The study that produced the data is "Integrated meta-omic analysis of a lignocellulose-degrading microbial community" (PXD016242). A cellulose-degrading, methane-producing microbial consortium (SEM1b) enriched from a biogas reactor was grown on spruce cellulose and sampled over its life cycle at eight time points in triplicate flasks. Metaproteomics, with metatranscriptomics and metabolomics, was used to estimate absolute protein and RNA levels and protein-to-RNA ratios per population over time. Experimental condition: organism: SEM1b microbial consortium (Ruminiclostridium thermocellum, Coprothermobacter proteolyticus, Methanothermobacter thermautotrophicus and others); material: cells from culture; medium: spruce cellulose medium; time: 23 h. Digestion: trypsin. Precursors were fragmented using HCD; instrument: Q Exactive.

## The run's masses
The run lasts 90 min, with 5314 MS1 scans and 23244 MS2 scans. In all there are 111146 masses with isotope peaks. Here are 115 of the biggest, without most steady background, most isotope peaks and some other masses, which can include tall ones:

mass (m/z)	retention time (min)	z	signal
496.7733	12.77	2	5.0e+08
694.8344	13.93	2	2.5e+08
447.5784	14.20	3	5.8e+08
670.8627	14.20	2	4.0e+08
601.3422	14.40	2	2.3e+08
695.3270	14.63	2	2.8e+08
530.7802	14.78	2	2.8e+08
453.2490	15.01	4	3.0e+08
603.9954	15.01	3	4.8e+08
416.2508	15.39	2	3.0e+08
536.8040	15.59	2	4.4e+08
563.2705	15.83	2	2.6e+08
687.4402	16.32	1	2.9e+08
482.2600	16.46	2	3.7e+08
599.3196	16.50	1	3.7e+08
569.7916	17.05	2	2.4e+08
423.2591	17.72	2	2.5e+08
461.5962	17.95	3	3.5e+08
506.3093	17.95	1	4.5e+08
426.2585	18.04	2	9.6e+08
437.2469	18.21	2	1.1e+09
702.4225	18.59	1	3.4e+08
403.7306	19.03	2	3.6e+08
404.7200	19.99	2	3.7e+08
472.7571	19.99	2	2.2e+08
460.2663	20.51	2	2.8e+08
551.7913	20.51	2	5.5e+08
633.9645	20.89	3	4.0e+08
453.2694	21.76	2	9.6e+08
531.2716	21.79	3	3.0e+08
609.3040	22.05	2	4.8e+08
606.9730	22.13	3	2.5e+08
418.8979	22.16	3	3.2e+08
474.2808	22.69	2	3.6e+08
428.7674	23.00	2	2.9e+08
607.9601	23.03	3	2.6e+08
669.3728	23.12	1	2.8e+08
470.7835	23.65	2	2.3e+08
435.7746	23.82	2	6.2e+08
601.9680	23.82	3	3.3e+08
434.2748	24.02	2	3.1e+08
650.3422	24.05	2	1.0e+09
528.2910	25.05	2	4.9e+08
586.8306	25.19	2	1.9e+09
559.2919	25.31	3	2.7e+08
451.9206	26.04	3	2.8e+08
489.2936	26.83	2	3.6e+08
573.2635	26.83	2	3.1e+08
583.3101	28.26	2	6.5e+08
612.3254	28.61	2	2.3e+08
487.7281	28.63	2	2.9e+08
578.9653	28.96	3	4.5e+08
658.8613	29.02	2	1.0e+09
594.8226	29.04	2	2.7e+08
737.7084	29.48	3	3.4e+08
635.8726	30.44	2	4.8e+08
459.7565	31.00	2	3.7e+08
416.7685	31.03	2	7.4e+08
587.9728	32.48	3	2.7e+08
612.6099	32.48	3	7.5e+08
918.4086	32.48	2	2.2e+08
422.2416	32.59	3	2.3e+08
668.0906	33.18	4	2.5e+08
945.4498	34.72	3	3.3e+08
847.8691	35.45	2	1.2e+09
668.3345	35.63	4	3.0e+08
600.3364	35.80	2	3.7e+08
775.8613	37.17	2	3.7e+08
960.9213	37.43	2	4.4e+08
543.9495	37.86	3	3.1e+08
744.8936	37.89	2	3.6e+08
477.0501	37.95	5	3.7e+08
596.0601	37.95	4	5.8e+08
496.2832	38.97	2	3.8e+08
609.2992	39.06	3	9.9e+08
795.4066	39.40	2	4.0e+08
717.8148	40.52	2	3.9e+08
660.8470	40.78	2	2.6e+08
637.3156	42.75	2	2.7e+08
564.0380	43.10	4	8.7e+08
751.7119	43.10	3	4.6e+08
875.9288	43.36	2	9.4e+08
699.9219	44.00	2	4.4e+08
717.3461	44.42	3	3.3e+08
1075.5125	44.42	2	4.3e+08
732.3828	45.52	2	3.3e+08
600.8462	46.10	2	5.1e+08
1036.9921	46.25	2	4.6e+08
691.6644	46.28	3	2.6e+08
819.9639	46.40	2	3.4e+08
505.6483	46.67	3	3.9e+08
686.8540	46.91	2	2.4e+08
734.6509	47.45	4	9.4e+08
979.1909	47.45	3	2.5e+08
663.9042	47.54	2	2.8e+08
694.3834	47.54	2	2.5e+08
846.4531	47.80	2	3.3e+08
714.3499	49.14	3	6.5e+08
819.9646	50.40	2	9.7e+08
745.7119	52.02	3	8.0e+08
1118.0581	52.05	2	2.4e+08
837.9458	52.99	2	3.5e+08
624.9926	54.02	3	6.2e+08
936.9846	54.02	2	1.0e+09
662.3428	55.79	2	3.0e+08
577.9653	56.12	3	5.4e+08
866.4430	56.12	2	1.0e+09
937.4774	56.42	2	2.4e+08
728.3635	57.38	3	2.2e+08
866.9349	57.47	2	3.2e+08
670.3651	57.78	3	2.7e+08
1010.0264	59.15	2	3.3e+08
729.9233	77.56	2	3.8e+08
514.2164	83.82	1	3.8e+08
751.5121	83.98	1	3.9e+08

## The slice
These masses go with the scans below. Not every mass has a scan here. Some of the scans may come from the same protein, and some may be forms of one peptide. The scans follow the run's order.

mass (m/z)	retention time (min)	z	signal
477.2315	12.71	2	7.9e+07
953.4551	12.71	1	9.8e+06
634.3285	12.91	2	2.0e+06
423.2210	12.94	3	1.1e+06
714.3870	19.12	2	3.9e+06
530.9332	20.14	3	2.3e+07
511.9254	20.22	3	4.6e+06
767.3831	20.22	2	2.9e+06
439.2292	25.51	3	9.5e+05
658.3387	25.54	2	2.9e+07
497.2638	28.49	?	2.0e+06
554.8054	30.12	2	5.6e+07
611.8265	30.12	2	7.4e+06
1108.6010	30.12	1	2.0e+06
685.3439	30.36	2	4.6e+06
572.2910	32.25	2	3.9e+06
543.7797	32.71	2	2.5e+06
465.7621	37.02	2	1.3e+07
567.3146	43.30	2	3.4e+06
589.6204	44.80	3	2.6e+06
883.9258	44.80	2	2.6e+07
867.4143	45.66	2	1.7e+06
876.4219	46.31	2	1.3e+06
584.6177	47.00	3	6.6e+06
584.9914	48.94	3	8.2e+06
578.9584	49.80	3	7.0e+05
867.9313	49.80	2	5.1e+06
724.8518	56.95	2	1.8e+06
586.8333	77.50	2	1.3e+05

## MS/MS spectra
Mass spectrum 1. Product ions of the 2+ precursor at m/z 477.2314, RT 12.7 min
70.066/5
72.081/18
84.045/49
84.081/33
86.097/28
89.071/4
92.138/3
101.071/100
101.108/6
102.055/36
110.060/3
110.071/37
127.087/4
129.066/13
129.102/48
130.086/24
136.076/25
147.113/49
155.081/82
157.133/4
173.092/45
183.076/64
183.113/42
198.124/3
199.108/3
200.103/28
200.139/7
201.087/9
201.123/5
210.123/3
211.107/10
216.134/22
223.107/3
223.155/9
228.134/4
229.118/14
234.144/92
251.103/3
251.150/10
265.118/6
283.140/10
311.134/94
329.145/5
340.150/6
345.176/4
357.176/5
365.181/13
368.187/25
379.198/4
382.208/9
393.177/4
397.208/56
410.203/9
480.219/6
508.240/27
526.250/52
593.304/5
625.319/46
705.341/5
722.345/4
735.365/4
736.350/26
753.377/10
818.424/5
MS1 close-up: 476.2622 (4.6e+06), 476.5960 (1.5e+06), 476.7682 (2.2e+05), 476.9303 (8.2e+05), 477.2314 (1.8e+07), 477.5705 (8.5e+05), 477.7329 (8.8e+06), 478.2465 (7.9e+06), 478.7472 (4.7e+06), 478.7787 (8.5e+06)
Hits:
- EAQVEYSK	99%
Source protein: Extracellular solute-binding protein family 1 (Cthe_1020, A3DE73, Acetivibrio thermocellus)
Identified fragments:
- 72.081: imm V
- 84.045: imm E-18
- 84.081: imm K-17
- 101.071: imm Q
- 101.108: imm K
- 102.055: a1
- 129.102: y1-18
- 130.086: y1-17
- 136.076: imm Y
- 147.113: y1
- 173.092: a2
- 183.076: b2-18
- 200.103: internal-AQ
- 200.139: internal-QV-28
- 201.087: b2
- 201.123: internal-VE-28
- 211.107: internal-VE-18
- 216.134: y2-18
- 223.107: internal-YS-28
- 228.134: internal-QV
- 229.118: internal-VE
- 234.144: y2
- 251.103: internal-YS
- 311.134: b3-18
- 329.145: b3
- 357.176: internal-QVE
- 368.187: y6-18(2+)
- 379.198: y3-18
- 397.208: y3
- 410.203: b4-18
- 508.240: y4-18
- 526.250: y4
- 625.319: y5
- 735.365: y6-18
- 736.350: y6-17
- 753.377: y6

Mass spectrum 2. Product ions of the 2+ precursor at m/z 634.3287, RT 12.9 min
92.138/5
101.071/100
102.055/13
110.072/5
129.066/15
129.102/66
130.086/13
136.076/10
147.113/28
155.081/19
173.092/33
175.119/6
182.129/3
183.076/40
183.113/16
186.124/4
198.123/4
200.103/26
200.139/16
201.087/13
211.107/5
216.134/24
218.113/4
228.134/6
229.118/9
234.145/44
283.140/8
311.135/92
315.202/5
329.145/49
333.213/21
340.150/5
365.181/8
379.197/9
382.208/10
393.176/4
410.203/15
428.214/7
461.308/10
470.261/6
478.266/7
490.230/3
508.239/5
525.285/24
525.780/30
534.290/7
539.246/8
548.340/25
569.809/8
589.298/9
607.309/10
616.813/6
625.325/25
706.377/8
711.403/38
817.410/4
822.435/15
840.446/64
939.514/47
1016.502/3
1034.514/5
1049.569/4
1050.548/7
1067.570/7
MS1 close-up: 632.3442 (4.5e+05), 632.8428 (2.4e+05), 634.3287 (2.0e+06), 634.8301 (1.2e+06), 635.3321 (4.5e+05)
Against scan 1, this peptide measures about 314.19 Da heavier. Shared peaks include that scan's b2, b3, y1 and y2. Moved by the same mass: that scan's y3 to 711.403 (y6 here), y4 to 840.446 (y7 here), y5 to 939.514 (y8 here), y6 to 1067.570 (y9 here).
Hits:
- EAQVEYSKVSK	99%
Source protein: Extracellular solute-binding protein family 1 (Cthe_1020, A3DE73, Acetivibrio thermocellus)
Identified fragments:
- 101.071: imm Q
- 102.055: a1
- 129.102: y1-18
- 130.086: y1-17
- 136.076: imm Y
- 147.113: y1
- 173.092: a2
- 183.076: b2-18
- 200.103: internal-AQ
- 200.139: internal-QV-28
- 201.087: b2
- 211.107: internal-VE-18
- 216.134: y2-18
- 228.134: internal-QV
- 229.118: internal-VE
- 234.145: y2
- 311.135: b3-18
- 315.202: y3-18
- 329.145: b3
- 333.213: y3
- 379.197: internal-YSK
- 410.203: b4-18
- 428.214: b4
- 461.308: y4
- 470.261: y8(2+)
- 478.266: internal-YSKV
- 508.239: internal-EYSK
- 525.285: y9-18(2+)
- 525.780: y9-17(2+)
- 534.290: y9(2+)
- 539.246: b5-18
- 548.340: y5
- 569.809: y10(2+)
- 625.325: prec-18(2+)
- 711.403: y6
- 822.435: y7-18
- 840.446: y7
- 939.514: y8
- 1016.502: b9-18
- 1034.514: b9
- 1049.569: y9-18
- 1050.548: y9-17
- 1067.570: y9

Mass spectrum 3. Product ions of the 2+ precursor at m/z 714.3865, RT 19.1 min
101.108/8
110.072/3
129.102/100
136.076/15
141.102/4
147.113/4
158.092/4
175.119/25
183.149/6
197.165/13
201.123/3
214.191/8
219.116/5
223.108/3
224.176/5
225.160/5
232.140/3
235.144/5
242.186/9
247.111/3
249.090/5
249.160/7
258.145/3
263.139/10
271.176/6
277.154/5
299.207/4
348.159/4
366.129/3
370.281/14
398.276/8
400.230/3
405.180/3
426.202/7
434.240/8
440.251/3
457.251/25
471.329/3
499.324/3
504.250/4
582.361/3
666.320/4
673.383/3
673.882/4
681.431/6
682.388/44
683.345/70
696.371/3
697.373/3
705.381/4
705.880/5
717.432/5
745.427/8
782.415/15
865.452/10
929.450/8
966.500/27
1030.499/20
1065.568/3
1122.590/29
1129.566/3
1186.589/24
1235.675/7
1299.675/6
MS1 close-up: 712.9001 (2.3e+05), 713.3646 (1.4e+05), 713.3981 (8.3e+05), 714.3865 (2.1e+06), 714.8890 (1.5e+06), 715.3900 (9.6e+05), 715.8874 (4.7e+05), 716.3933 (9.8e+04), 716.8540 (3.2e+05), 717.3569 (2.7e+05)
Hits:
- KIGVTM[+15.9949]VPEGPAGR	99%
Source protein: Extracellular solute-binding protein family 1 (Cthe_1020, A3DE73, Acetivibrio thermocellus)
Identified fragments:
- 101.108: a1
- 158.092: y1-17
- 175.119: y1
- 201.123: internal-VT
- 214.191: a2
- 219.116: internal-M[+15.9949]V-28
- 224.176: b2-18
- 225.160: b2-17
- 232.140: y2
- 242.186: b2
- 247.111: internal-M[+15.9949]V
- 249.090: internal-TM[+15.9949]
- 258.145: internal-GVT
- 299.207: b3
- 348.159: internal-VTM[+15.9949]
- 370.281: a4
- 398.276: b4
- 400.230: y4
- 405.180: internal-GVTM[+15.9949]
- 457.251: y5
- 471.329: a5
- 499.324: b5
- 582.361: b6-64
- 666.320: y7-17
- 681.431: b7-64
- 682.388: prec-64(2+)
- 683.345: y7
- 705.381: prec-18(2+)
- 705.880: prec-17(2+)
- 717.432: a7
- 745.427: b7
- 782.415: y8
- 865.452: y9-64
- 929.450: y9
- 966.500: y10-64
- 1030.499: y10
- 1065.568: y11-64
- 1122.590: y12-64
- 1129.566: y11
- 1186.589: y12
- 1235.675: y13-64
- 1299.675: y13

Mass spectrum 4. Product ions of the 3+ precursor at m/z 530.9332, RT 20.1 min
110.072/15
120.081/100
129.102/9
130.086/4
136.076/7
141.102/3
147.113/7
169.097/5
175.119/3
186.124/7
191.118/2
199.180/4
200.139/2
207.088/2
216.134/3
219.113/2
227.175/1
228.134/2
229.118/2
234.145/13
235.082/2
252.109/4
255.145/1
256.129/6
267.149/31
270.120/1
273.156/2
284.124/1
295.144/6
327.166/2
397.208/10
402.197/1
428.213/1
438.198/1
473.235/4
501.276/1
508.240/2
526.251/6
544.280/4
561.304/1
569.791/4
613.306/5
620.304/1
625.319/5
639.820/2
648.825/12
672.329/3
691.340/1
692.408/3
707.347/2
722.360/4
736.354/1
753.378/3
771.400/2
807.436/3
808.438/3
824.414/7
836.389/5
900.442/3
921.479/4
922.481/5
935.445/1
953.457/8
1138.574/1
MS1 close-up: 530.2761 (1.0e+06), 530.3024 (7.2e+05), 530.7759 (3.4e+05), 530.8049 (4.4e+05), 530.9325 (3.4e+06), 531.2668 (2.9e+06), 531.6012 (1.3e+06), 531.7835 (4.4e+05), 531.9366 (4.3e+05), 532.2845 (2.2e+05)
Relative to scan 1, this peptide measures about 637.33 Da heavier. Shared peaks include that scan's y1, y2, y3, y4, y5 and y6.
Hits:
- FFASK[+57.0215]EAQVEYSK	90%
Source protein: Extracellular solute-binding protein family 1 (Cthe_1020, A3DE73, Acetivibrio thermocellus)
Identified fragments:
- 120.081: imm F
- 129.102: y1-18
- 130.086: y1-17
- 136.076: imm Y
- 147.113: y1
- 191.118: internal-FA-28
- 200.139: internal-QV-28
- 216.134: y2-18
- 219.113: internal-FA
- 228.134: internal-QV
- 229.118: internal-VE
- 234.145: y2
- 255.145: internal-SK[+57.0215]-18
- 267.149: a2
- 273.156: internal-SK[+57.0215]
- 295.144: b2
- 397.208: y3
- 402.197: internal-SK[+57.0215]E
- 428.213: internal-EAQV
- 473.235: internal-ASK[+57.0215]E
- 508.240: y4-18
- 526.251: y4
- 569.791: y9(2+)
- 613.306: y10(2+)
- 625.319: y5
- 639.820: y11-18(2+)
- 648.825: y11(2+)
- 722.360: y12(2+)
- 736.354: y6-17
- 753.378: y6
- 824.414: y7
- 935.445: y8-18
- 953.457: y8
- 1138.574: y9

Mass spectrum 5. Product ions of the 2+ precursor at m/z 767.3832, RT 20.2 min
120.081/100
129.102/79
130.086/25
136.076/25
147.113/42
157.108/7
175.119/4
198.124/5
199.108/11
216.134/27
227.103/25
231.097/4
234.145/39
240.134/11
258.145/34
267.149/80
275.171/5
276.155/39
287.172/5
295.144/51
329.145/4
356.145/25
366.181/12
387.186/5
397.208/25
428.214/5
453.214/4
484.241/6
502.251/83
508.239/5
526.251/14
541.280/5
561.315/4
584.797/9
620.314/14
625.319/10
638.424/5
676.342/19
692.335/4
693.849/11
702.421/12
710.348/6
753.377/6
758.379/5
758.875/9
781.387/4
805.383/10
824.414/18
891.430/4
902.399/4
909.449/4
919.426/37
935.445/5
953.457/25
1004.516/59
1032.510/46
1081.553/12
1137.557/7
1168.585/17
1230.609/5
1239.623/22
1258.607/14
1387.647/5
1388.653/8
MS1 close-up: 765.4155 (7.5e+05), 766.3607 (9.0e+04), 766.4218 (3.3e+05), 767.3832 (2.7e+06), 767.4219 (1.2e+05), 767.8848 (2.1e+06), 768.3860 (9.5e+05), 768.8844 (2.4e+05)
Against scan 4, this peptide measures about 57.03 Da lighter. Shared peaks include that scan's y1, y2, y3, y4, y5, y6, y7 and y8. Moved by the same mass, divided by the ion's charge: that scan's y9 to 1081.553, y9(2+) to 541.280, y10(2+) to 584.797, y11(2+) to 620.314, y12(2+) to 693.849.
Hits:
- FFASKEAQVEYSK	99%
Source protein: Extracellular solute-binding protein family 1 (Cthe_1020, A3DE73, Acetivibrio thermocellus)
Identified fragments:
- 120.081: imm F
- 129.102: y1-18
- 130.086: y1-17
- 136.076: imm Y
- 147.113: y1
- 216.134: y2-18
- 234.145: y2
- 240.134: internal-KE-18
- 258.145: internal-KE
- 267.149: a2
- 287.172: internal-ASK
- 295.144: b2
- 329.145: internal-EAQ
- 366.181: b3
- 397.208: y3
- 428.214: internal-EAQV
- 453.214: b4
- 508.239: y4-18
- 526.251: y4
- 541.280: y9(2+)
- 584.797: y10(2+)
- 620.314: y11(2+)
- 625.319: y5
- 692.335: b6-18
- 693.849: y12(2+)
- 710.348: b6
- 753.377: y6
- 758.379: prec-18(2+)
- 758.875: prec-17(2+)
- 781.387: b7
- 824.414: y7
- 891.430: b8-18
- 909.449: b8
- 935.445: y8-18
- 953.457: y8
- 1081.553: y9
- 1137.557: b10
- 1168.585: y10
- 1239.623: y11
- 1387.647: b12
- 1388.653: b12 13C

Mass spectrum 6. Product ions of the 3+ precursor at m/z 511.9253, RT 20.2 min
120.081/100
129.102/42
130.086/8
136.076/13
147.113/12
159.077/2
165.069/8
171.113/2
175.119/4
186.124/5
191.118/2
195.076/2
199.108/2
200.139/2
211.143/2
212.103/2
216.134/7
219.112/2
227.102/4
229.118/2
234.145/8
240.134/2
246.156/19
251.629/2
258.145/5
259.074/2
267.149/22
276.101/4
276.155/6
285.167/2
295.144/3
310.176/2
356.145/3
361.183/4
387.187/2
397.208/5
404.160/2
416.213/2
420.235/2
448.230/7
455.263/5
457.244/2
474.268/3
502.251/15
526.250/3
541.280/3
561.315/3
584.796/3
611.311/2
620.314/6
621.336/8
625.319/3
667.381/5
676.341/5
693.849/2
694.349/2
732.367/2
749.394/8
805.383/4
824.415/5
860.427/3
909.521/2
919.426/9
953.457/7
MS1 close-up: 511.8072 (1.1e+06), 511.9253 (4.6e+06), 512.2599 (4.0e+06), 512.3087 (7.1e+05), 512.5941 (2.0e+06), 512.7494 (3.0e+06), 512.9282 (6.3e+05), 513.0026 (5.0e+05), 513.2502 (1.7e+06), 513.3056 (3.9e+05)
The same neutral mass as scan 5, at another charge and at about the same time. Recurring here: that scan's y4, y5, y7, y8, y9(2+), y10(2+), y11(2+) and y12(2+).
Hits:
- FFASKEAQVEYSK	99%
Source protein: Extracellular solute-binding protein family 1 (Cthe_1020, A3DE73, Acetivibrio thermocellus)
Identified fragments:
- 120.081: imm F
- 129.102: y1-18
- 130.086: y1-17
- 136.076: imm Y
- 147.113: y1
- 159.077: internal-AS
- 191.118: internal-FA-28
- 199.108: y3(2+)
- 216.134: y2-18
- 219.112: internal-FA
- 229.118: internal-VE
- 234.145: y2
- 240.134: internal-KE-18
- 258.145: internal-KE
- 267.149: a2
- 295.144: b2
- 397.208: y3
- 416.213: internal-ASKE
- 526.250: y4
- 541.280: y9(2+)
- 584.796: y10(2+)
- 611.311: y11-18(2+)
- 620.314: y11(2+)
- 625.319: y5
- 693.849: y12(2+)
- 694.349: y12(2+) 13C
- 824.415: y7
- 953.457: y8

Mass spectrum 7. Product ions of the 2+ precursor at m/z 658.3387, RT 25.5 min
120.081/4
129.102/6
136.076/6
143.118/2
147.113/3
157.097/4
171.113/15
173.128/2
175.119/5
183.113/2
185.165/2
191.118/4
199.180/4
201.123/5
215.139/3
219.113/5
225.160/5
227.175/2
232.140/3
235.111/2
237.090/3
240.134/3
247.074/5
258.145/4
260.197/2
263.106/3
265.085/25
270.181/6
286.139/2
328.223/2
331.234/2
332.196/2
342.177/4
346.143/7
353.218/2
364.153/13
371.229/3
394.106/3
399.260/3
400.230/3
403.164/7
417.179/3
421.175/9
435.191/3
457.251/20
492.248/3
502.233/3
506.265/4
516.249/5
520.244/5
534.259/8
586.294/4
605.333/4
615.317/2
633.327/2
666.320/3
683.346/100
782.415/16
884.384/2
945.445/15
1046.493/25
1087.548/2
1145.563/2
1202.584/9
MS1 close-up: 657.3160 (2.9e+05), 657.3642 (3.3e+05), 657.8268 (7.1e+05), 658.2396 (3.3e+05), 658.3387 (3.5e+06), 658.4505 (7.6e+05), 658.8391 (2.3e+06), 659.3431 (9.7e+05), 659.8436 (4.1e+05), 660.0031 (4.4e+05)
Compared with scan 3, this peptide measures about 112.10 Da lighter. The peaks in common include that scan's y1, y2, y4, y5, y7 and y8. Moved by the same mass: that scan's b7 to 633.327 (b6 here).
Hits:
- IGVTM[+31.9898]VPEGPAGR	90%
Source protein: Extracellular solute-binding protein family 1 (Cthe_1020, A3DE73, Acetivibrio thermocellus)
Identified fragments:
- 129.102: internal-GV-28
- 143.118: a2
- 157.097: internal-GV
- 171.113: b2
- 173.128: internal-VT-28
- 175.119: y1
- 183.113: internal-VT-18
- 201.123: internal-VT
- 232.140: y2
- 235.111: internal-M[+31.9898]V-28
- 237.090: internal-TM[+31.9898]-28
- 240.134: internal-GVT-18
- 247.074: internal-TM[+31.9898]-18
- 258.145: internal-GVT
- 263.106: internal-M[+31.9898]V
- 265.085: internal-TM[+31.9898]
- 270.181: b3
- 342.177: y7(2+)
- 346.143: internal-VTM[+31.9898]-18
- 353.218: b4-18
- 364.153: internal-VTM[+31.9898]
- 371.229: b4
- 400.230: y4
- 421.175: internal-GVTM[+31.9898]
- 457.251: y5
- 506.265: a5
- 516.249: b5-18
- 534.259: b5
- 586.294: y6
- 605.333: a6
- 615.317: b6-18
- 633.327: b6
- 666.320: y7-17
- 683.346: y7
- 782.415: y8
- 945.445: y9
- 1046.493: y10
- 1145.563: y11
- 1202.584: y12

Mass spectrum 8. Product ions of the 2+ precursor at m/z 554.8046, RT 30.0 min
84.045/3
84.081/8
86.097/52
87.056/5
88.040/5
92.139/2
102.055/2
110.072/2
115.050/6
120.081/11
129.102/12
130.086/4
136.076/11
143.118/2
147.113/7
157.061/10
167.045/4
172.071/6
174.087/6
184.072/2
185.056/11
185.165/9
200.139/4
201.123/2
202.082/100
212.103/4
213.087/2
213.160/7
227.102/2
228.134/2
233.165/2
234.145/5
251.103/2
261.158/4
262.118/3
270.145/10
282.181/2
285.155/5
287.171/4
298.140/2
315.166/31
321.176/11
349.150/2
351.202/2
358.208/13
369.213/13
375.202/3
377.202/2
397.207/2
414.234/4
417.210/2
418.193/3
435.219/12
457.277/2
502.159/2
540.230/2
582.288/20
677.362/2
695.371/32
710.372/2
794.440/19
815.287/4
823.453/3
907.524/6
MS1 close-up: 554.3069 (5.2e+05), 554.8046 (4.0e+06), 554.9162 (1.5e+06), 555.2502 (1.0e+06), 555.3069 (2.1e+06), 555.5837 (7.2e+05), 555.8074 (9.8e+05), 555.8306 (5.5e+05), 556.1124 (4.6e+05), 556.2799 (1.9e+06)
Hits:
- SNLVIFNSSK	99%
Source protein: Extracellular solute-binding protein family 1 (Cthe_1020, A3DE73, Acetivibrio thermocellus)
Identified fragments:
- 84.081: imm K-17
- 86.097: imm L/I
- 87.056: imm N
- 120.081: imm F
- 129.102: y1-18
- 130.086: y1-17
- 147.113: y1
- 174.087: a2
- 184.072: b2-18
- 185.056: b2-17
- 185.165: internal-LV-28
- 200.139: internal-NL-28
- 202.082: b2
- 213.160: internal-LV
- 228.134: internal-NL
- 233.165: internal-IF-28
- 234.145: y2
- 261.158: internal-IF
- 262.118: internal-FN
- 287.171: a3
- 298.140: b3-17
- 315.166: b3
- 321.176: y3
- 349.150: internal-FNS
- 375.202: internal-IFN
- 397.207: b4-17
- 414.234: b4
- 417.210: y4-18
- 418.193: y4-17
- 435.219: y4
- 582.288: y5
- 677.362: y6-18
- 695.371: y6
- 794.440: y7
- 907.524: y8

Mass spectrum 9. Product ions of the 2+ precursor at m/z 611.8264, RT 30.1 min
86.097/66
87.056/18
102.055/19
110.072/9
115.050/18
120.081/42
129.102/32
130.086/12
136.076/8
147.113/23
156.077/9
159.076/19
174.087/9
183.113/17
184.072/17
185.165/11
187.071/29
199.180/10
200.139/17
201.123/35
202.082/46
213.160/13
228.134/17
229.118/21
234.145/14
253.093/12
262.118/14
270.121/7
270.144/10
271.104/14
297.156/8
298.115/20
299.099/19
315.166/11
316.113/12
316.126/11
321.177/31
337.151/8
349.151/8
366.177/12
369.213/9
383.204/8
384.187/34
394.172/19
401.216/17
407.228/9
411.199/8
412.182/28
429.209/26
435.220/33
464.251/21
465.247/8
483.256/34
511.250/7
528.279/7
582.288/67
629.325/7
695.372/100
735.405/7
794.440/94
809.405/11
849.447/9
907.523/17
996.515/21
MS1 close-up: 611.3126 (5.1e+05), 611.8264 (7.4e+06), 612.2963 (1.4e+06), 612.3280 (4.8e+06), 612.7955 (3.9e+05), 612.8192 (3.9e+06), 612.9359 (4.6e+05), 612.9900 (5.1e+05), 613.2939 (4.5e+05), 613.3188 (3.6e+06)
Relative to scan 8, the neutral mass is about 114.04 Da heavier. The two peak together, so the shorter may have broken off the longer in the ion source. Recurring here: that scan's y1, y2, y3, y4, y5, y6, y7 and y8. Shifted by that mass: that scan's b2 to 316.126 (b4 here), b3 to 429.209 (b5 here), b4 to 528.279 (b6 here).
Hits:
- GGSNLVIFNSSK	99%
Source protein: Extracellular solute-binding protein family 1 (Cthe_1020, A3DE73, Acetivibrio thermocellus)
Identified fragments:
- 86.097: imm L/I
- 87.056: a2
- 115.050: b2
- 120.081: imm F
- 129.102: y1-18
- 130.086: y1-17
- 147.113: y1
- 174.087: a3
- 184.072: b3-18
- 185.165: internal-LV-28
- 200.139: internal-NL-28
- 202.082: b3
- 213.160: internal-LV
- 228.134: internal-NL
- 234.145: y2
- 262.118: internal-FN
- 297.156: internal-SNL-18
- 298.115: b4-18
- 299.099: b4-17
- 315.166: internal-SNL
- 316.126: b4
- 321.177: y3
- 349.151: internal-FNS
- 401.216: a5
- 411.199: b5-18
- 412.182: b5-17
- 429.209: b5
- 435.220: y4
- 511.250: b6-17
- 528.279: b6
- 582.288: y5
- 695.372: y6
- 794.440: y7
- 907.523: y8

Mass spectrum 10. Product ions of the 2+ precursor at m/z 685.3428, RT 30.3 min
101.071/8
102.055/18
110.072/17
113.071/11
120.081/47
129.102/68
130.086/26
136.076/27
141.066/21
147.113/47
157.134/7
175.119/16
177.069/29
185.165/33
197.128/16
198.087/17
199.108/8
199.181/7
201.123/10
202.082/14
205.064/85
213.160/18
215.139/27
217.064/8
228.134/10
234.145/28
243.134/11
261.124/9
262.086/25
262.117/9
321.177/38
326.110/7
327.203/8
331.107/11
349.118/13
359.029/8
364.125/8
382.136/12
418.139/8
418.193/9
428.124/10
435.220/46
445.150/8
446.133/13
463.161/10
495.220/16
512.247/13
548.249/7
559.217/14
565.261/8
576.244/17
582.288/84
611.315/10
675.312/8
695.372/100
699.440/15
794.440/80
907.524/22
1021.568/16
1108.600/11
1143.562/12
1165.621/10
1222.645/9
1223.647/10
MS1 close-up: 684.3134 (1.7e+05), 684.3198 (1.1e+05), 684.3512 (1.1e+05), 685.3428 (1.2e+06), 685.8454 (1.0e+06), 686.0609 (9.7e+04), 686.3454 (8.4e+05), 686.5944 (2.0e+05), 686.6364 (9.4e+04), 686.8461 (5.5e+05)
Compared with scan 9, the neutral mass is about 147.03 Da heavier. The peaks in common include scan 9's y1, y2, y3, y4, y5, y6, y7 and y8. Shifted by that mass: scan 9's b2 to 262.086 (b3 here), b3 to 349.118 (b4 here), b4 to 463.161 (b5 here), b5 to 576.244 (b6 here), b6 to 675.312 (b7 here).
Hits:
- M[+15.9949]GGSNLVIFNSSK	99%
Source protein: Extracellular solute-binding protein family 1 (Cthe_1020, A3DE73, Acetivibrio thermocellus)
Identified fragments:
- 120.081: imm F
- 129.102: y1-18
- 130.086: y1-17
- 141.066: b2-64
- 147.113: y1
- 177.069: a2
- 185.165: internal-LV-28
- 198.087: b3-64
- 202.082: internal-SN
- 205.064: b2
- 213.160: internal-LV
- 228.134: internal-NL
- 234.145: y2
- 262.086: b3
- 262.117: internal-FN
- 321.177: y3
- 327.203: internal-NLV
- 331.107: b4-18
- 349.118: b4
- 418.193: y4-17
- 435.220: y4
- 445.150: b5-18
- 446.133: b5-17
- 463.161: b5
- 512.247: b6-64
- 548.249: a6
- 559.217: b6-17
- 565.261: y5-17
- 576.244: b6
- 582.288: y5
- 611.315: b7-64
- 675.312: b7
- 695.372: y6
- 794.440: y7
- 907.524: y8
- 1021.568: y9
- 1108.600: y10
- 1165.621: y11
- 1222.645: y12
- 1223.647: y12 13C

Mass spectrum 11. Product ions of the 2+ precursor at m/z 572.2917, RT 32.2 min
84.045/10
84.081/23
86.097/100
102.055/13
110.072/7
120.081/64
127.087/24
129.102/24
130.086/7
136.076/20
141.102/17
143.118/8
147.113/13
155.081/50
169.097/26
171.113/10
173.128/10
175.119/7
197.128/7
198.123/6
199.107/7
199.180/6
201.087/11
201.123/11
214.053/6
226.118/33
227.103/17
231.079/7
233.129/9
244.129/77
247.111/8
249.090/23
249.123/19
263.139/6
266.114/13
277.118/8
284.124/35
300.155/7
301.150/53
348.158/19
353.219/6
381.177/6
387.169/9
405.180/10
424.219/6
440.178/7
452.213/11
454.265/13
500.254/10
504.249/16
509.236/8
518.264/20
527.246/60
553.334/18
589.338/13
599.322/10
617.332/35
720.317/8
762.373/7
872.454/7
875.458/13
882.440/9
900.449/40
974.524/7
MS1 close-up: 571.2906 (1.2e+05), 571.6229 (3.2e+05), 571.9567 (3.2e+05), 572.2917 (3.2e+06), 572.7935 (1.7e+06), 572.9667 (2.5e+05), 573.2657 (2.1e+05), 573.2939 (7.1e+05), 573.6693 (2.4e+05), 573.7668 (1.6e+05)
Hits:
- IGVTM[+15.9949]VPEGPAG	90%
Source protein: Extracellular solute-binding protein family 1 (Cthe_1020, A3DE73, Acetivibrio thermocellus)
Identified fragments:
- 84.045: imm E-18
- 86.097: imm L/I
- 102.055: imm E
- 143.118: a2
- 171.113: b2
- 226.118: y3-18
- 244.129: y3
- 266.114: internal-PEG-18
- 284.124: internal-PEG
- 301.150: y4
- 348.158: internal-VTM[+15.9949]
- 353.219: b4-18
- 381.177: internal-PEGP
- 405.180: internal-GVTM[+15.9949]
- 452.213: internal-PEGPA
- 454.265: b5-64
- 500.254: b5-18
- 509.236: y6-18
- 518.264: b5
- 527.246: y6
- 553.334: b6-64
- 589.338: a6
- 599.322: b6-18
- 617.332: b6
- 872.454: a9
- 882.440: b9-18
- 900.449: b9

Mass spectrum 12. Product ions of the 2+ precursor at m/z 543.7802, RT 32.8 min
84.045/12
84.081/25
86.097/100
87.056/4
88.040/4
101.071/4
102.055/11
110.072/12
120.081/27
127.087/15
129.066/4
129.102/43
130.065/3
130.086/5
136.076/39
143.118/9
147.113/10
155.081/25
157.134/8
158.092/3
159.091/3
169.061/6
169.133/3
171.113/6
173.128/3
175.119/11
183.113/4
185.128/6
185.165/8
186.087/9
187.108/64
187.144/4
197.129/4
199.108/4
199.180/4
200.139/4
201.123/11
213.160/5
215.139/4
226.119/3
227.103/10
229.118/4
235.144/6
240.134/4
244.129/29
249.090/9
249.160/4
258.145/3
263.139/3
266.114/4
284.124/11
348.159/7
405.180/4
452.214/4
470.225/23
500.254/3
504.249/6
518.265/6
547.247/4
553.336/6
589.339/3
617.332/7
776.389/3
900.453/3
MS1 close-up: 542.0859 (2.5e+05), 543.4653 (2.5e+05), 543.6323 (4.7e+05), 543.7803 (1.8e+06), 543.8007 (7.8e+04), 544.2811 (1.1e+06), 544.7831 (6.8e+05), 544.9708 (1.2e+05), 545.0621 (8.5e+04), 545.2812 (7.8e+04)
Relative to scan 11, this peptide measures about 57.02 Da lighter. Shared peaks include scan 11's b2, b5, b6 and b9. Moved by the same mass: scan 11's y3 to 187.108 (y2 here), y4 to 244.129 (y3 here), y6 to 470.225 (y5 here).
Hits:
- IGVTM[+15.9949]VPEGPA	99%
Source protein: Extracellular solute-binding protein family 1 (Cthe_1020, A3DE73, Acetivibrio thermocellus)
Identified fragments:
- 84.045: imm E-18
- 86.097: imm L/I
- 102.055: imm E
- 143.118: a2
- 171.113: b2
- 187.108: y2
- 226.119: y3-18
- 240.134: internal-GVT-18
- 244.129: y3
- 258.145: internal-GVT
- 266.114: internal-PEG-18
- 284.124: internal-PEG
- 348.159: internal-VTM[+15.9949]
- 405.180: internal-GVTM[+15.9949]
- 452.214: y5-18
- 470.225: y5
- 500.254: b5-18
- 518.265: b5
- 553.336: b6-64
- 589.339: a6
- 617.332: b6
- 900.453: b9

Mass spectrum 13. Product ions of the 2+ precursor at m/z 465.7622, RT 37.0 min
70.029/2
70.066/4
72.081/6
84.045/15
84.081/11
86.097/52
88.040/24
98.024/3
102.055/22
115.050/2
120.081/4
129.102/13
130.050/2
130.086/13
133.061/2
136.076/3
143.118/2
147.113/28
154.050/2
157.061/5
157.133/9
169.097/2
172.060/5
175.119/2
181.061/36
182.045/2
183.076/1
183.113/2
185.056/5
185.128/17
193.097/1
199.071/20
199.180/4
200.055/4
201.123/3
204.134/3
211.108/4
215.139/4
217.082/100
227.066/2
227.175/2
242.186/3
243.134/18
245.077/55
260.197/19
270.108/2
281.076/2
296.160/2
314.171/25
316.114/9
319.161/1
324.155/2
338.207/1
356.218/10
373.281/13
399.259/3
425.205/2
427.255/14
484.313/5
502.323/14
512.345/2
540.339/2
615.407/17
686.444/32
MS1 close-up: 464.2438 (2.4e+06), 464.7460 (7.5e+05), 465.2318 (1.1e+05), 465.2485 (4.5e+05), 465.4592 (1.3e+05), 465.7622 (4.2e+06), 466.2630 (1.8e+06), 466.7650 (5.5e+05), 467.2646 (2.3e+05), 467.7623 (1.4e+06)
Hits: no confident match

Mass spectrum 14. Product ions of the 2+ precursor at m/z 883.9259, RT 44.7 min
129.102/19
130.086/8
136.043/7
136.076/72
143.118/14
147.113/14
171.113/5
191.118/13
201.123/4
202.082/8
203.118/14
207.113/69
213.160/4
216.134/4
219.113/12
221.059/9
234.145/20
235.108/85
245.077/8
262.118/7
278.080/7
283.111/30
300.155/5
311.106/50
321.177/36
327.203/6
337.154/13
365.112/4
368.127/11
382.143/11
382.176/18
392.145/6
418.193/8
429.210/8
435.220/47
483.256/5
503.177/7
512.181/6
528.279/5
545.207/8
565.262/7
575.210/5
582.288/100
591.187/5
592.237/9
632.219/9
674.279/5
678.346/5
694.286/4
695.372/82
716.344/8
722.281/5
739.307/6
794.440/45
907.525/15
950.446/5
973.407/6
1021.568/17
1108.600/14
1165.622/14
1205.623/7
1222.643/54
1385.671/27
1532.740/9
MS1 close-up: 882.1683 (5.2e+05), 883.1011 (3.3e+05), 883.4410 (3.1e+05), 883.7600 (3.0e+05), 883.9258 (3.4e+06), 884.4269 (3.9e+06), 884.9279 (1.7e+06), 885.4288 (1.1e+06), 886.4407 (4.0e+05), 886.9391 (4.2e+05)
Relative to scan 9, the neutral mass is about 544.20 Da heavier. Shared peaks include scan 9's y1, y2, y3, y4, y5, y6, y7 and y8. Shifted by that mass: that scan's b5 to 973.407 (b9 here).
Hits:
- YAFM[+31.9898]GGSNLVIFNSSK	90%
Source protein: Extracellular solute-binding protein family 1 (Cthe_1020, A3DE73, Acetivibrio thermocellus)
Identified fragments:
- 129.102: y1-18
- 130.086: y1-17
- 136.076: imm Y
- 147.113: y1
- 191.118: internal-AF-28
- 202.082: internal-SN
- 207.113: a2
- 213.160: internal-LV
- 216.134: y2-18
- 219.113: internal-AF
- 221.059: internal-M[+31.9898]G
- 234.145: y2
- 235.108: b2
- 262.118: internal-FN
- 278.080: internal-M[+31.9898]GG
- 283.111: internal-FM[+31.9898]-28
- 311.106: internal-FM[+31.9898]
- 321.177: y3
- 327.203: internal-NLV
- 365.112: internal-M[+31.9898]GGS
- 368.127: internal-FM[+31.9898]G
- 382.143: internal-AFM[+31.9898]
- 382.176: b3
- 418.193: y4-17
- 435.220: y4
- 545.207: b4
- 565.262: y5-17
- 582.288: y5
- 678.346: y6-17
- 695.372: y6
- 794.440: y7
- 907.525: y8
- 973.407: b9
- 1021.568: y9
- 1108.600: y10
- 1165.622: y11
- 1205.623: y12-17
- 1222.643: y12
- 1385.671: y13
- 1532.740: y14

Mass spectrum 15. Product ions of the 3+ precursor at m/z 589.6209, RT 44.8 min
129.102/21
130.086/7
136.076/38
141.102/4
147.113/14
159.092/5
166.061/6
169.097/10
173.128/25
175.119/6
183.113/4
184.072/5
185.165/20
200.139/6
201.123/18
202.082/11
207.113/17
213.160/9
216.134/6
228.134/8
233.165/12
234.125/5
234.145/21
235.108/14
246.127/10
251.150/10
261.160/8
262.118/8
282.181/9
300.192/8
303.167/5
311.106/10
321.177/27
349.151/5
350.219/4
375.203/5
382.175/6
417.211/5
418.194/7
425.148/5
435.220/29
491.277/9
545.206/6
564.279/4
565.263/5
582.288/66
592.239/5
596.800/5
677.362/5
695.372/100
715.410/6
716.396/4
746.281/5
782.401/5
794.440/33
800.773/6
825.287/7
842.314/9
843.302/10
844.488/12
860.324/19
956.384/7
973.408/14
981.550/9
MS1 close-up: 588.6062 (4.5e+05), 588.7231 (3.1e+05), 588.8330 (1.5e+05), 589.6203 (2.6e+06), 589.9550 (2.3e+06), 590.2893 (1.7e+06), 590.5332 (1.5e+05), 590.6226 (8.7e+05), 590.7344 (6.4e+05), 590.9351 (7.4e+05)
Same neutral mass as scan 14, at another charge and at about the same time. The peaks in common include scan 14's b9, y1, y2, y3, y4, y5, y6 and y7.
Hits:
- YAFM[+31.9898]GGSNLVIFNSSK	90%
Source protein: Extracellular solute-binding protein family 1 (Cthe_1020, A3DE73, Acetivibrio thermocellus)
Identified fragments:
- 129.102: y1-18
- 130.086: y1-17
- 136.076: imm Y
- 147.113: y1
- 184.072: internal-SN-18
- 185.165: internal-LV-28
- 200.139: internal-NL-28
- 202.082: internal-SN
- 207.113: a2
- 213.160: internal-LV
- 216.134: y2-18
- 228.134: internal-NL
- 233.165: internal-IF-28
- 234.125: internal-FN-28
- 234.145: y2
- 235.108: b2
- 261.160: internal-IF
- 262.118: internal-FN
- 303.167: y3-18
- 311.106: internal-FM[+31.9898]
- 321.177: y3
- 349.151: internal-FNS
- 375.203: internal-IFN
- 382.175: b3
- 417.211: y4-18
- 418.194: y4-17
- 425.148: internal-FM[+31.9898]GG
- 435.220: y4
- 545.206: b4
- 564.279: y5-18
- 565.263: y5-17
- 582.288: y5
- 677.362: y6-18
- 695.372: y6
- 746.281: b7
- 794.440: y7
- 842.314: b8-18
- 843.302: b8-17
- 860.324: b8
- 956.384: b9-17
- 973.408: b9

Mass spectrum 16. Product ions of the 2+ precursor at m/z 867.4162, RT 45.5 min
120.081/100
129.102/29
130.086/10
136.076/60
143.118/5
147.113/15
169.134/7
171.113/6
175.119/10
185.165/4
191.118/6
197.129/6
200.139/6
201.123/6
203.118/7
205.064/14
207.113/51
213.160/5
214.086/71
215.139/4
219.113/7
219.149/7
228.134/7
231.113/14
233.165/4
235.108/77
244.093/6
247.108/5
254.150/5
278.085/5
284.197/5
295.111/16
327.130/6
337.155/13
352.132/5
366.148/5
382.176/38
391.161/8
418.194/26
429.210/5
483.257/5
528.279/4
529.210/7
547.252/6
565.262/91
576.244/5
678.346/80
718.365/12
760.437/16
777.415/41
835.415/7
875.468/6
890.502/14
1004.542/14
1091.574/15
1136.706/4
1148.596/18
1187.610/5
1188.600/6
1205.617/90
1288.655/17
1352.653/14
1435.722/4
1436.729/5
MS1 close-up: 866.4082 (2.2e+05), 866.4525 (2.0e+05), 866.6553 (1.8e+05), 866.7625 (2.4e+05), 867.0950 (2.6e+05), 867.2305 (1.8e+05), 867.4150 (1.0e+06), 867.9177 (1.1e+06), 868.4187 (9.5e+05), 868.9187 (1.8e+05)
Relative to scan 14, the neutral mass is about 33.02 Da lighter. Recurring here: scan 14's b2, b3 and y1. Moved by the same mass: that scan's y13 to 1352.653.
Hits:
- YAFM[+15.9949]GGSNLVIFN[-17.0265]SSK	70%
Source protein: Extracellular solute-binding protein family 1 (Cthe_1020, A3DE73, Acetivibrio thermocellus), if the peptide is right
Identified fragments:
- 120.081: imm F
- 129.102: y1-18
- 130.086: y1-17
- 136.076: imm Y
- 147.113: y1
- 185.165: internal-LV-28
- 191.118: internal-AF-28
- 200.139: internal-NL-28
- 205.064: internal-M[+15.9949]G
- 207.113: a2
- 213.160: internal-LV
- 219.113: internal-AF
- 228.134: internal-NL
- 235.108: b2
- 295.111: internal-FM[+15.9949]
- 352.132: internal-FM[+15.9949]G
- 366.148: internal-AFM[+15.9949]
- 382.176: b3
- 418.194: y4
- 529.210: b4
- 547.252: y5-18
- 565.262: y5
- 678.346: y6
- 777.415: y7
- 835.415: prec-64(2+)
- 890.502: y8
- 1004.542: y9
- 1091.574: y10
- 1148.596: y11
- 1187.610: y12-18
- 1188.600: y12-17
- 1205.617: y12
- 1288.655: y13-64
- 1352.653: y13
- 1435.722: y14-64
- 1436.729: y14-64 13C

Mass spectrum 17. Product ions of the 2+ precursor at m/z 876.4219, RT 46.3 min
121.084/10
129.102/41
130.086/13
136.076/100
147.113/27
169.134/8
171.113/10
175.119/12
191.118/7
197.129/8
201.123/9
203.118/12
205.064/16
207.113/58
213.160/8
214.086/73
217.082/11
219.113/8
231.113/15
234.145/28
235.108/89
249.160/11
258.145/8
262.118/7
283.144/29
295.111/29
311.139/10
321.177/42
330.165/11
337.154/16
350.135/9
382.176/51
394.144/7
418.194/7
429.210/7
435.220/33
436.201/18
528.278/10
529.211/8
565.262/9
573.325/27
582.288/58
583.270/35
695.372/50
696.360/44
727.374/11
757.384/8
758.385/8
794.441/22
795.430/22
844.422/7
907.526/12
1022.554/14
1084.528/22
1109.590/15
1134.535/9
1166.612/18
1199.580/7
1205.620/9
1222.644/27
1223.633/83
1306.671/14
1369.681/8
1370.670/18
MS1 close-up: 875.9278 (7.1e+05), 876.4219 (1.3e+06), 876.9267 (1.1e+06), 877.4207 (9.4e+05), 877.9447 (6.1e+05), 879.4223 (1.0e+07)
Relative to scan 10, the neutral mass is about 382.16 Da heavier. Recurring here: scan 10's y1, y2, y3, y4, y5, y6, y7 and y8.
Hits:
- YAFM[+15.9949]GGSN[+0.9840]LVIFNSSK	99%
Source protein: Extracellular solute-binding protein family 1 (Cthe_1020, A3DE73, Acetivibrio thermocellus)
Identified fragments:
- 129.102: y1-18
- 130.086: y1-17
- 136.076: imm Y
- 147.113: y1
- 191.118: internal-AF-28
- 205.064: internal-M[+15.9949]G
- 207.113: a2
- 213.160: internal-LV
- 219.113: internal-AF
- 234.145: y2
- 235.108: b2
- 262.118: internal-FN
- 295.111: internal-FM[+15.9949]
- 321.177: y3
- 382.176: b3
- 418.194: y4-17
- 435.220: y4
- 529.211: b4
- 565.262: y5-17
- 582.288: y5
- 695.372: y6
- 794.441: y7
- 844.422: prec-64(2+)
- 907.526: y8
- 1022.554: y9
- 1109.590: y10
- 1166.612: y11
- 1205.620: y12-18
- 1223.633: y12
- 1306.671: y13-64
- 1370.670: y13

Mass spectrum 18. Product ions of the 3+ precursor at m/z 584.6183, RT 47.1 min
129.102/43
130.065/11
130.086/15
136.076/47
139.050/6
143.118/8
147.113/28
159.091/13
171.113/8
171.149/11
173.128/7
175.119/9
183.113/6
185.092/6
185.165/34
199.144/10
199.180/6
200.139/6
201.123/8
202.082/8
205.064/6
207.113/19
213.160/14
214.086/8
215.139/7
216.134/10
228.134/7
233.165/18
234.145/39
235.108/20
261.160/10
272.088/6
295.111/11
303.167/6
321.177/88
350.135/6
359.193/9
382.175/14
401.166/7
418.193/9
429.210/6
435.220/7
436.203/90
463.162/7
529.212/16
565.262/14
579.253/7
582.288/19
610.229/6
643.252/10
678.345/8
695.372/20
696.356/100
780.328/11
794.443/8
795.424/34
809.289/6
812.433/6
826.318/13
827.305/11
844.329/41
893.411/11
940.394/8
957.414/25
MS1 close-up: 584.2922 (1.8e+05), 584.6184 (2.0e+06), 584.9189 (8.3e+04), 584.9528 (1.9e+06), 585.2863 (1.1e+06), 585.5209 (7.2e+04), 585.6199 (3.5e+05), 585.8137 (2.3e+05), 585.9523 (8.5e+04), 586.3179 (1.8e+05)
Hits:
- YAFM[+15.9949]GGSNLVIFN[+0.9840]SSK	20%
- YAFM[+15.9949]GGSNLVIFNSSK picked at isotope +1	20%
Source protein: Extracellular solute-binding protein family 1 (Cthe_1020, A3DE73, Acetivibrio thermocellus), if the peptide is right
Identified fragments, taking the likeliest candidate:
- 129.102: y1-18
- 130.086: y1-17
- 136.076: imm Y
- 147.113: y1
- 185.165: internal-LV-28
- 200.139: internal-NL-28
- 202.082: internal-SN
- 205.064: internal-M[+15.9949]G
- 207.113: a2
- 213.160: internal-LV
- 216.134: y2-18
- 228.134: internal-NL
- 233.165: internal-IF-28
- 234.145: y2
- 235.108: b2
- 261.160: internal-IF
- 295.111: internal-FM[+15.9949]
- 303.167: y3-18
- 321.177: y3
- 350.135: internal-FN[+0.9840]S
- 382.175: b3
- 418.193: y4-18
- 436.203: y4
- 529.212: b4
- 565.262: y5-18
- 579.253: b6-64
- 643.252: b6
- 678.345: y6-18
- 696.356: y6
- 780.328: b8-64
- 795.424: y7
- 826.318: b8-18
- 827.305: b8-17
- 844.329: b8
- 893.411: b9-64
- 940.394: b9-17
- 957.414: b9

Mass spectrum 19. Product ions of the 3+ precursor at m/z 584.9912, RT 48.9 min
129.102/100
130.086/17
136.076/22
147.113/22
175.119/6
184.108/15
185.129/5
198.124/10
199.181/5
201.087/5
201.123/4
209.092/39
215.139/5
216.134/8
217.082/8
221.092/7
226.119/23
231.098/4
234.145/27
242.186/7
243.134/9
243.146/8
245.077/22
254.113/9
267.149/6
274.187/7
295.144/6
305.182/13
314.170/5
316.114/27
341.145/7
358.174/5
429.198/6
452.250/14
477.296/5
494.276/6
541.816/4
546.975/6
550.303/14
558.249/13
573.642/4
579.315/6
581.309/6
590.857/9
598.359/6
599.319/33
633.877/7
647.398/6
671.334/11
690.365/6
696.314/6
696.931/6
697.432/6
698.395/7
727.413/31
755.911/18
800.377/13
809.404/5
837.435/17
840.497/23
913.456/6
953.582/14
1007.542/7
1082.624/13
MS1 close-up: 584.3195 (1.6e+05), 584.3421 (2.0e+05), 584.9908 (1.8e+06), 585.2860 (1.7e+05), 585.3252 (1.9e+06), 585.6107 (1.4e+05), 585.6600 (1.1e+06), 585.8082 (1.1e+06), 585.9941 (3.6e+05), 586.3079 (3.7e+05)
Hits: no reliable match

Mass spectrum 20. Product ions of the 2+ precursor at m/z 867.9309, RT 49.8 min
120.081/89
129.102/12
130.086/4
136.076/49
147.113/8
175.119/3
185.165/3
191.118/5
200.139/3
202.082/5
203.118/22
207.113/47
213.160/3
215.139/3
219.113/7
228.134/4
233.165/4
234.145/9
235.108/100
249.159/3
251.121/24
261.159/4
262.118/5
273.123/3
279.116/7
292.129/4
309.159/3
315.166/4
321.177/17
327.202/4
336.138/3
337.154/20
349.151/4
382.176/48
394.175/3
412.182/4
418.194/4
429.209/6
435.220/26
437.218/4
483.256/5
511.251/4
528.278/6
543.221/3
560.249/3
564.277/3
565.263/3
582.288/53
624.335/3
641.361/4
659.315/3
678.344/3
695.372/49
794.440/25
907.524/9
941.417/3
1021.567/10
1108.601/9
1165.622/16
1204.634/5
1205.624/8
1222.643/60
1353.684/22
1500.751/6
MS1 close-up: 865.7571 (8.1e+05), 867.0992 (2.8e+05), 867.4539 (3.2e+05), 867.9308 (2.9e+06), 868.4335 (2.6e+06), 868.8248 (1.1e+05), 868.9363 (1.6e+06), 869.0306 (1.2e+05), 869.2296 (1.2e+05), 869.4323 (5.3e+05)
Against scan 14, this peptide measures about 31.99 Da lighter. Recurring here: scan 14's y5, y6, y7, y8, y9, y10, y11 and y12. Moved by the same mass: scan 14's b9 to 941.417, y13 to 1353.684, y14 to 1500.751.
Hits:
- YAFMGGSNLVIFNSSK	99%
Source protein: Extracellular solute-binding protein family 1 (Cthe_1020, A3DE73, Acetivibrio thermocellus)
Identified fragments:
- 120.081: imm F
- 129.102: y1-18
- 130.086: y1-17
- 136.076: imm Y
- 147.113: y1
- 185.165: internal-LV-28
- 191.118: internal-AF-28
- 200.139: internal-NL-28
- 202.082: internal-SN
- 207.113: a2
- 213.160: internal-LV
- 219.113: internal-AF
- 228.134: internal-NL
- 233.165: internal-IF-28
- 234.145: y2
- 235.108: b2
- 251.121: internal-FM-28
- 261.159: internal-IF
- 262.118: internal-FN
- 279.116: internal-FM
- 315.166: internal-SNL
- 321.177: y3
- 327.202: internal-NLV
- 336.138: internal-FMG
- 349.151: internal-FNS
- 382.176: b3
- 418.194: y4-17
- 435.220: y4
- 564.277: y5-18
- 565.263: y5-17
- 582.288: y5
- 678.344: y6-17
- 695.372: y6
- 794.440: y7
- 907.524: y8
- 941.417: b9
- 1021.567: y9
- 1108.601: y10
- 1165.622: y11
- 1204.634: y12-18
- 1205.624: y12-17
- 1222.643: y12
- 1353.684: y13
- 1500.751: y14

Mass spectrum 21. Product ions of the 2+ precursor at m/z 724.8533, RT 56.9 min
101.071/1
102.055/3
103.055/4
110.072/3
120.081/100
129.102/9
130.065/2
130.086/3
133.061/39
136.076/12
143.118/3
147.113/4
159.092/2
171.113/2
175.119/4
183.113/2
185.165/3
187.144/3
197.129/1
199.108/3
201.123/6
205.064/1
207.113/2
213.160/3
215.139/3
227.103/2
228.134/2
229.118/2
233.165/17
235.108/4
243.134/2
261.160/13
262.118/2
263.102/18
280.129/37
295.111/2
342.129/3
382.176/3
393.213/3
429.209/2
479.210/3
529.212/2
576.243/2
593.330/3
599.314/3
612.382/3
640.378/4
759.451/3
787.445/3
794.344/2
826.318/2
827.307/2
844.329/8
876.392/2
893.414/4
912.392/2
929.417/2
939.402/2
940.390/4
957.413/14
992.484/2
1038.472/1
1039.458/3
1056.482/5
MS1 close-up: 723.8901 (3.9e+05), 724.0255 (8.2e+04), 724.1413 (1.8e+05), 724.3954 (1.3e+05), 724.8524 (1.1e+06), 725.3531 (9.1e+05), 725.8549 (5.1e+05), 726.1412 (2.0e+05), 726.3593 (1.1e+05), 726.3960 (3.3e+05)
Relative to scan 17, this peptide measures about 303.14 Da lighter. Recurring here: that scan's b2, b3 and b4.
Hits:
- YAFM[+15.9949]GGSNLVIFN	99%
Source protein: Extracellular solute-binding protein family 1 (Cthe_1020, A3DE73, Acetivibrio thermocellus)
Identified fragments:
- 120.081: imm F
- 133.061: y1
- 136.076: imm Y
- 185.165: internal-LV-28
- 205.064: internal-M[+15.9949]G
- 207.113: a2
- 213.160: internal-LV
- 228.134: internal-NL
- 233.165: internal-IF-28
- 235.108: b2
- 261.160: internal-IF
- 262.118: y2-18
- 263.102: y2-17
- 280.129: y2
- 295.111: internal-FM[+15.9949]
- 382.176: b3
- 393.213: y3
- 529.212: b4
- 826.318: b8-18
- 827.307: b8-17
- 844.329: b8
- 893.414: b9-64
- 929.417: a9
- 939.402: b9-18
- 940.390: b9-17
- 957.413: b9
- 992.484: b10-64
- 1038.472: b10-18
- 1039.458: b10-17
- 1056.482: b10

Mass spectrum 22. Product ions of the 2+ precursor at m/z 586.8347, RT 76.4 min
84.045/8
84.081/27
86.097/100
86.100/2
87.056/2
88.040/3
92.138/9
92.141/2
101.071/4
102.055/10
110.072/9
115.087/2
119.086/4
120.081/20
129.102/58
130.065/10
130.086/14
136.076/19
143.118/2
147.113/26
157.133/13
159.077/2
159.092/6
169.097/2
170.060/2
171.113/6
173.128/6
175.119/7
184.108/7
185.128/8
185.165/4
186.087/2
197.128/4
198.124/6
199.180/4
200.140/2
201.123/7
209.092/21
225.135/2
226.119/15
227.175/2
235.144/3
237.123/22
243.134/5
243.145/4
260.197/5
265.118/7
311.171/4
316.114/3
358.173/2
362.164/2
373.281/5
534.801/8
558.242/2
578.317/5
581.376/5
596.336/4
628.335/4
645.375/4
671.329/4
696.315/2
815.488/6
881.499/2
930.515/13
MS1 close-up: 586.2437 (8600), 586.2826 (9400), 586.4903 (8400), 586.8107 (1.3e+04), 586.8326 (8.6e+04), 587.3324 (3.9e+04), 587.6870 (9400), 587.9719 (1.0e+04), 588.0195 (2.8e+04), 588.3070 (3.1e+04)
Hits:
- NKDE[+14.0157]AVELLK	50%
- NKDEAVE[+14.0157]LLK	35%
Source protein: Extracellular solute-binding protein family 1 (Cthe_1020, A3DE73, Acetivibrio thermocellus)
Identified fragments, taking the likeliest candidate:
- 84.045: imm E-18
- 84.081: imm K-17
- 86.097: imm L/I
- 87.056: a1
- 88.040: imm D
- 102.055: imm E
- 129.102: y1-18
- 130.086: y1-17
- 147.113: y1
- 225.135: b2-18
- 226.119: b2-17
- 243.145: b2
- 260.197: y2
- 358.173: b3
- 373.281: y3
- 578.317: prec-17(2+)
- 815.488: y7
- 930.515: y8

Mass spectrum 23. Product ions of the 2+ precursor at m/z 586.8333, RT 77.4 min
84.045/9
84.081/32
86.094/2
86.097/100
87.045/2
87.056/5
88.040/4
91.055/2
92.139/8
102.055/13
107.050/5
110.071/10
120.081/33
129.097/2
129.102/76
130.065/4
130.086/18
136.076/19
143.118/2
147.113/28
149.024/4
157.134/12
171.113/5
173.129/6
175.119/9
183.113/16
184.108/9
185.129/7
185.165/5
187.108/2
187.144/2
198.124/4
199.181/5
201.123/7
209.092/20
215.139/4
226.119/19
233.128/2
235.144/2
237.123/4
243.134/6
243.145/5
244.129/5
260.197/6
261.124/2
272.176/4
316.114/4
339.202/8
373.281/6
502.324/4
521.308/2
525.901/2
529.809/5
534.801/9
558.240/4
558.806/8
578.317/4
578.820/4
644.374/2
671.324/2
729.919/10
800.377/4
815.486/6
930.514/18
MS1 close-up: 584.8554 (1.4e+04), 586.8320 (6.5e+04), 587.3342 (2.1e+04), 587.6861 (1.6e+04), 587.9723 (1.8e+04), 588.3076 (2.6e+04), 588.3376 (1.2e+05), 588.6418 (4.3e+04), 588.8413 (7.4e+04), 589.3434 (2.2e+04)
Hits:
- NKDE[+14.0157]AVELLK	80%
Source protein: Extracellular solute-binding protein family 1 (Cthe_1020, A3DE73, Acetivibrio thermocellus), if the peptide is right
Identified fragments:
- 84.045: imm E-18
- 84.081: imm K-17
- 86.097: imm L/I
- 87.056: a1
- 88.040: imm D
- 102.055: imm E
- 129.102: y1-18
- 130.086: y1-17
- 147.113: y1
- 226.119: b2-17
- 243.145: b2
- 260.197: y2
- 373.281: y3
- 502.324: y4
- 529.809: y9(2+)
- 578.317: prec-17(2+)
- 578.820: prec-17(2+) 13C
- 800.377: b7
- 815.486: y7
- 930.514: y8

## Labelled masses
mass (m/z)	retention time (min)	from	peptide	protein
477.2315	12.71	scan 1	EAQVEYSK	Extracellular solute-binding protein family 1 (A3DE73)
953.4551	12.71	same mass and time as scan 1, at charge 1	EAQVEYSK	Extracellular solute-binding protein family 1 (A3DE73)
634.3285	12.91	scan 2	EAQVEYSKVSK	Extracellular solute-binding protein family 1 (A3DE73)
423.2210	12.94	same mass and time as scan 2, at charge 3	EAQVEYSKVSK	Extracellular solute-binding protein family 1 (A3DE73)
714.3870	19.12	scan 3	KIGVTM[+15.9949]VPEGPAGR	Extracellular solute-binding protein family 1 (A3DE73)
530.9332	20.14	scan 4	FFASK[+57.0215]EAQVEYSK	Extracellular solute-binding protein family 1 (A3DE73)
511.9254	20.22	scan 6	FFASKEAQVEYSK	Extracellular solute-binding protein family 1 (A3DE73)
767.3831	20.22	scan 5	FFASKEAQVEYSK	Extracellular solute-binding protein family 1 (A3DE73)
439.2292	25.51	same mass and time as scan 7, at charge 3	IGVTM[+31.9898]VPEGPAGR	Extracellular solute-binding protein family 1 (A3DE73)
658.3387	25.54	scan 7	IGVTM[+31.9898]VPEGPAGR	Extracellular solute-binding protein family 1 (A3DE73)
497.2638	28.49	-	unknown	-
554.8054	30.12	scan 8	SNLVIFNSSK	Extracellular solute-binding protein family 1 (A3DE73)
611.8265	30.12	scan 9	GGSNLVIFNSSK	Extracellular solute-binding protein family 1 (A3DE73)
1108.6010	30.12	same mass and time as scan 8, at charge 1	SNLVIFNSSK	Extracellular solute-binding protein family 1 (A3DE73)
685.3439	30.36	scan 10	M[+15.9949]GGSNLVIFNSSK	Extracellular solute-binding protein family 1 (A3DE73)
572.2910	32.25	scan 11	IGVTM[+15.9949]VPEGPAG	Extracellular solute-binding protein family 1 (A3DE73)
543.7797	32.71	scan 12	IGVTM[+15.9949]VPEGPA	Extracellular solute-binding protein family 1 (A3DE73)
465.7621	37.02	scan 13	unknown	-
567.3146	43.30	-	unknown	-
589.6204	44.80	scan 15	YAFM[+31.9898]GGSNLVIFNSSK	Extracellular solute-binding protein family 1 (A3DE73)
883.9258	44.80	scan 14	YAFM[+31.9898]GGSNLVIFNSSK	Extracellular solute-binding protein family 1 (A3DE73)
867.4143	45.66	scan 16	YAFM[+15.9949]GGSNLVIFN[-17.0265]SSK (uncertain)	Extracellular solute-binding protein family 1 (A3DE73), if the peptide is right
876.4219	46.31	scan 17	YAFM[+15.9949]GGSN[+0.9840]LVIFNSSK	Extracellular solute-binding protein family 1 (A3DE73)
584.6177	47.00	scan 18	YAFM[+15.9949]GGSNLVIFN[+0.9840]SSK (only a guess)	Extracellular solute-binding protein family 1 (A3DE73), if the peptide is right
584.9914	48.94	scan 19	unknown	-
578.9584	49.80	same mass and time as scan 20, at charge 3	YAFMGGSNLVIFNSSK	Extracellular solute-binding protein family 1 (A3DE73)
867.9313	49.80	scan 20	YAFMGGSNLVIFNSSK	Extracellular solute-binding protein family 1 (A3DE73)
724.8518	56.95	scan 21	YAFM[+15.9949]GGSNLVIFN	Extracellular solute-binding protein family 1 (A3DE73)
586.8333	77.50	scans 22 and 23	NKDE[+14.0157]AVELLK (uncertain)	Extracellular solute-binding protein family 1 (A3DE73), if the peptide is right

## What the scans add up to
- Scans 1, 2, 3, 4, 5, 6, 7, 8, 9, 10, 11, 12, 14, 15, 17, 20, 21 and 22: 13 peptides of Extracellular solute-binding protein family 1 (Cthe_1020, A3DE73, Acetivibrio thermocellus). These scans cover residues 315-370 of its 459 residues. Scans 16, 18 and 23 may belong here too.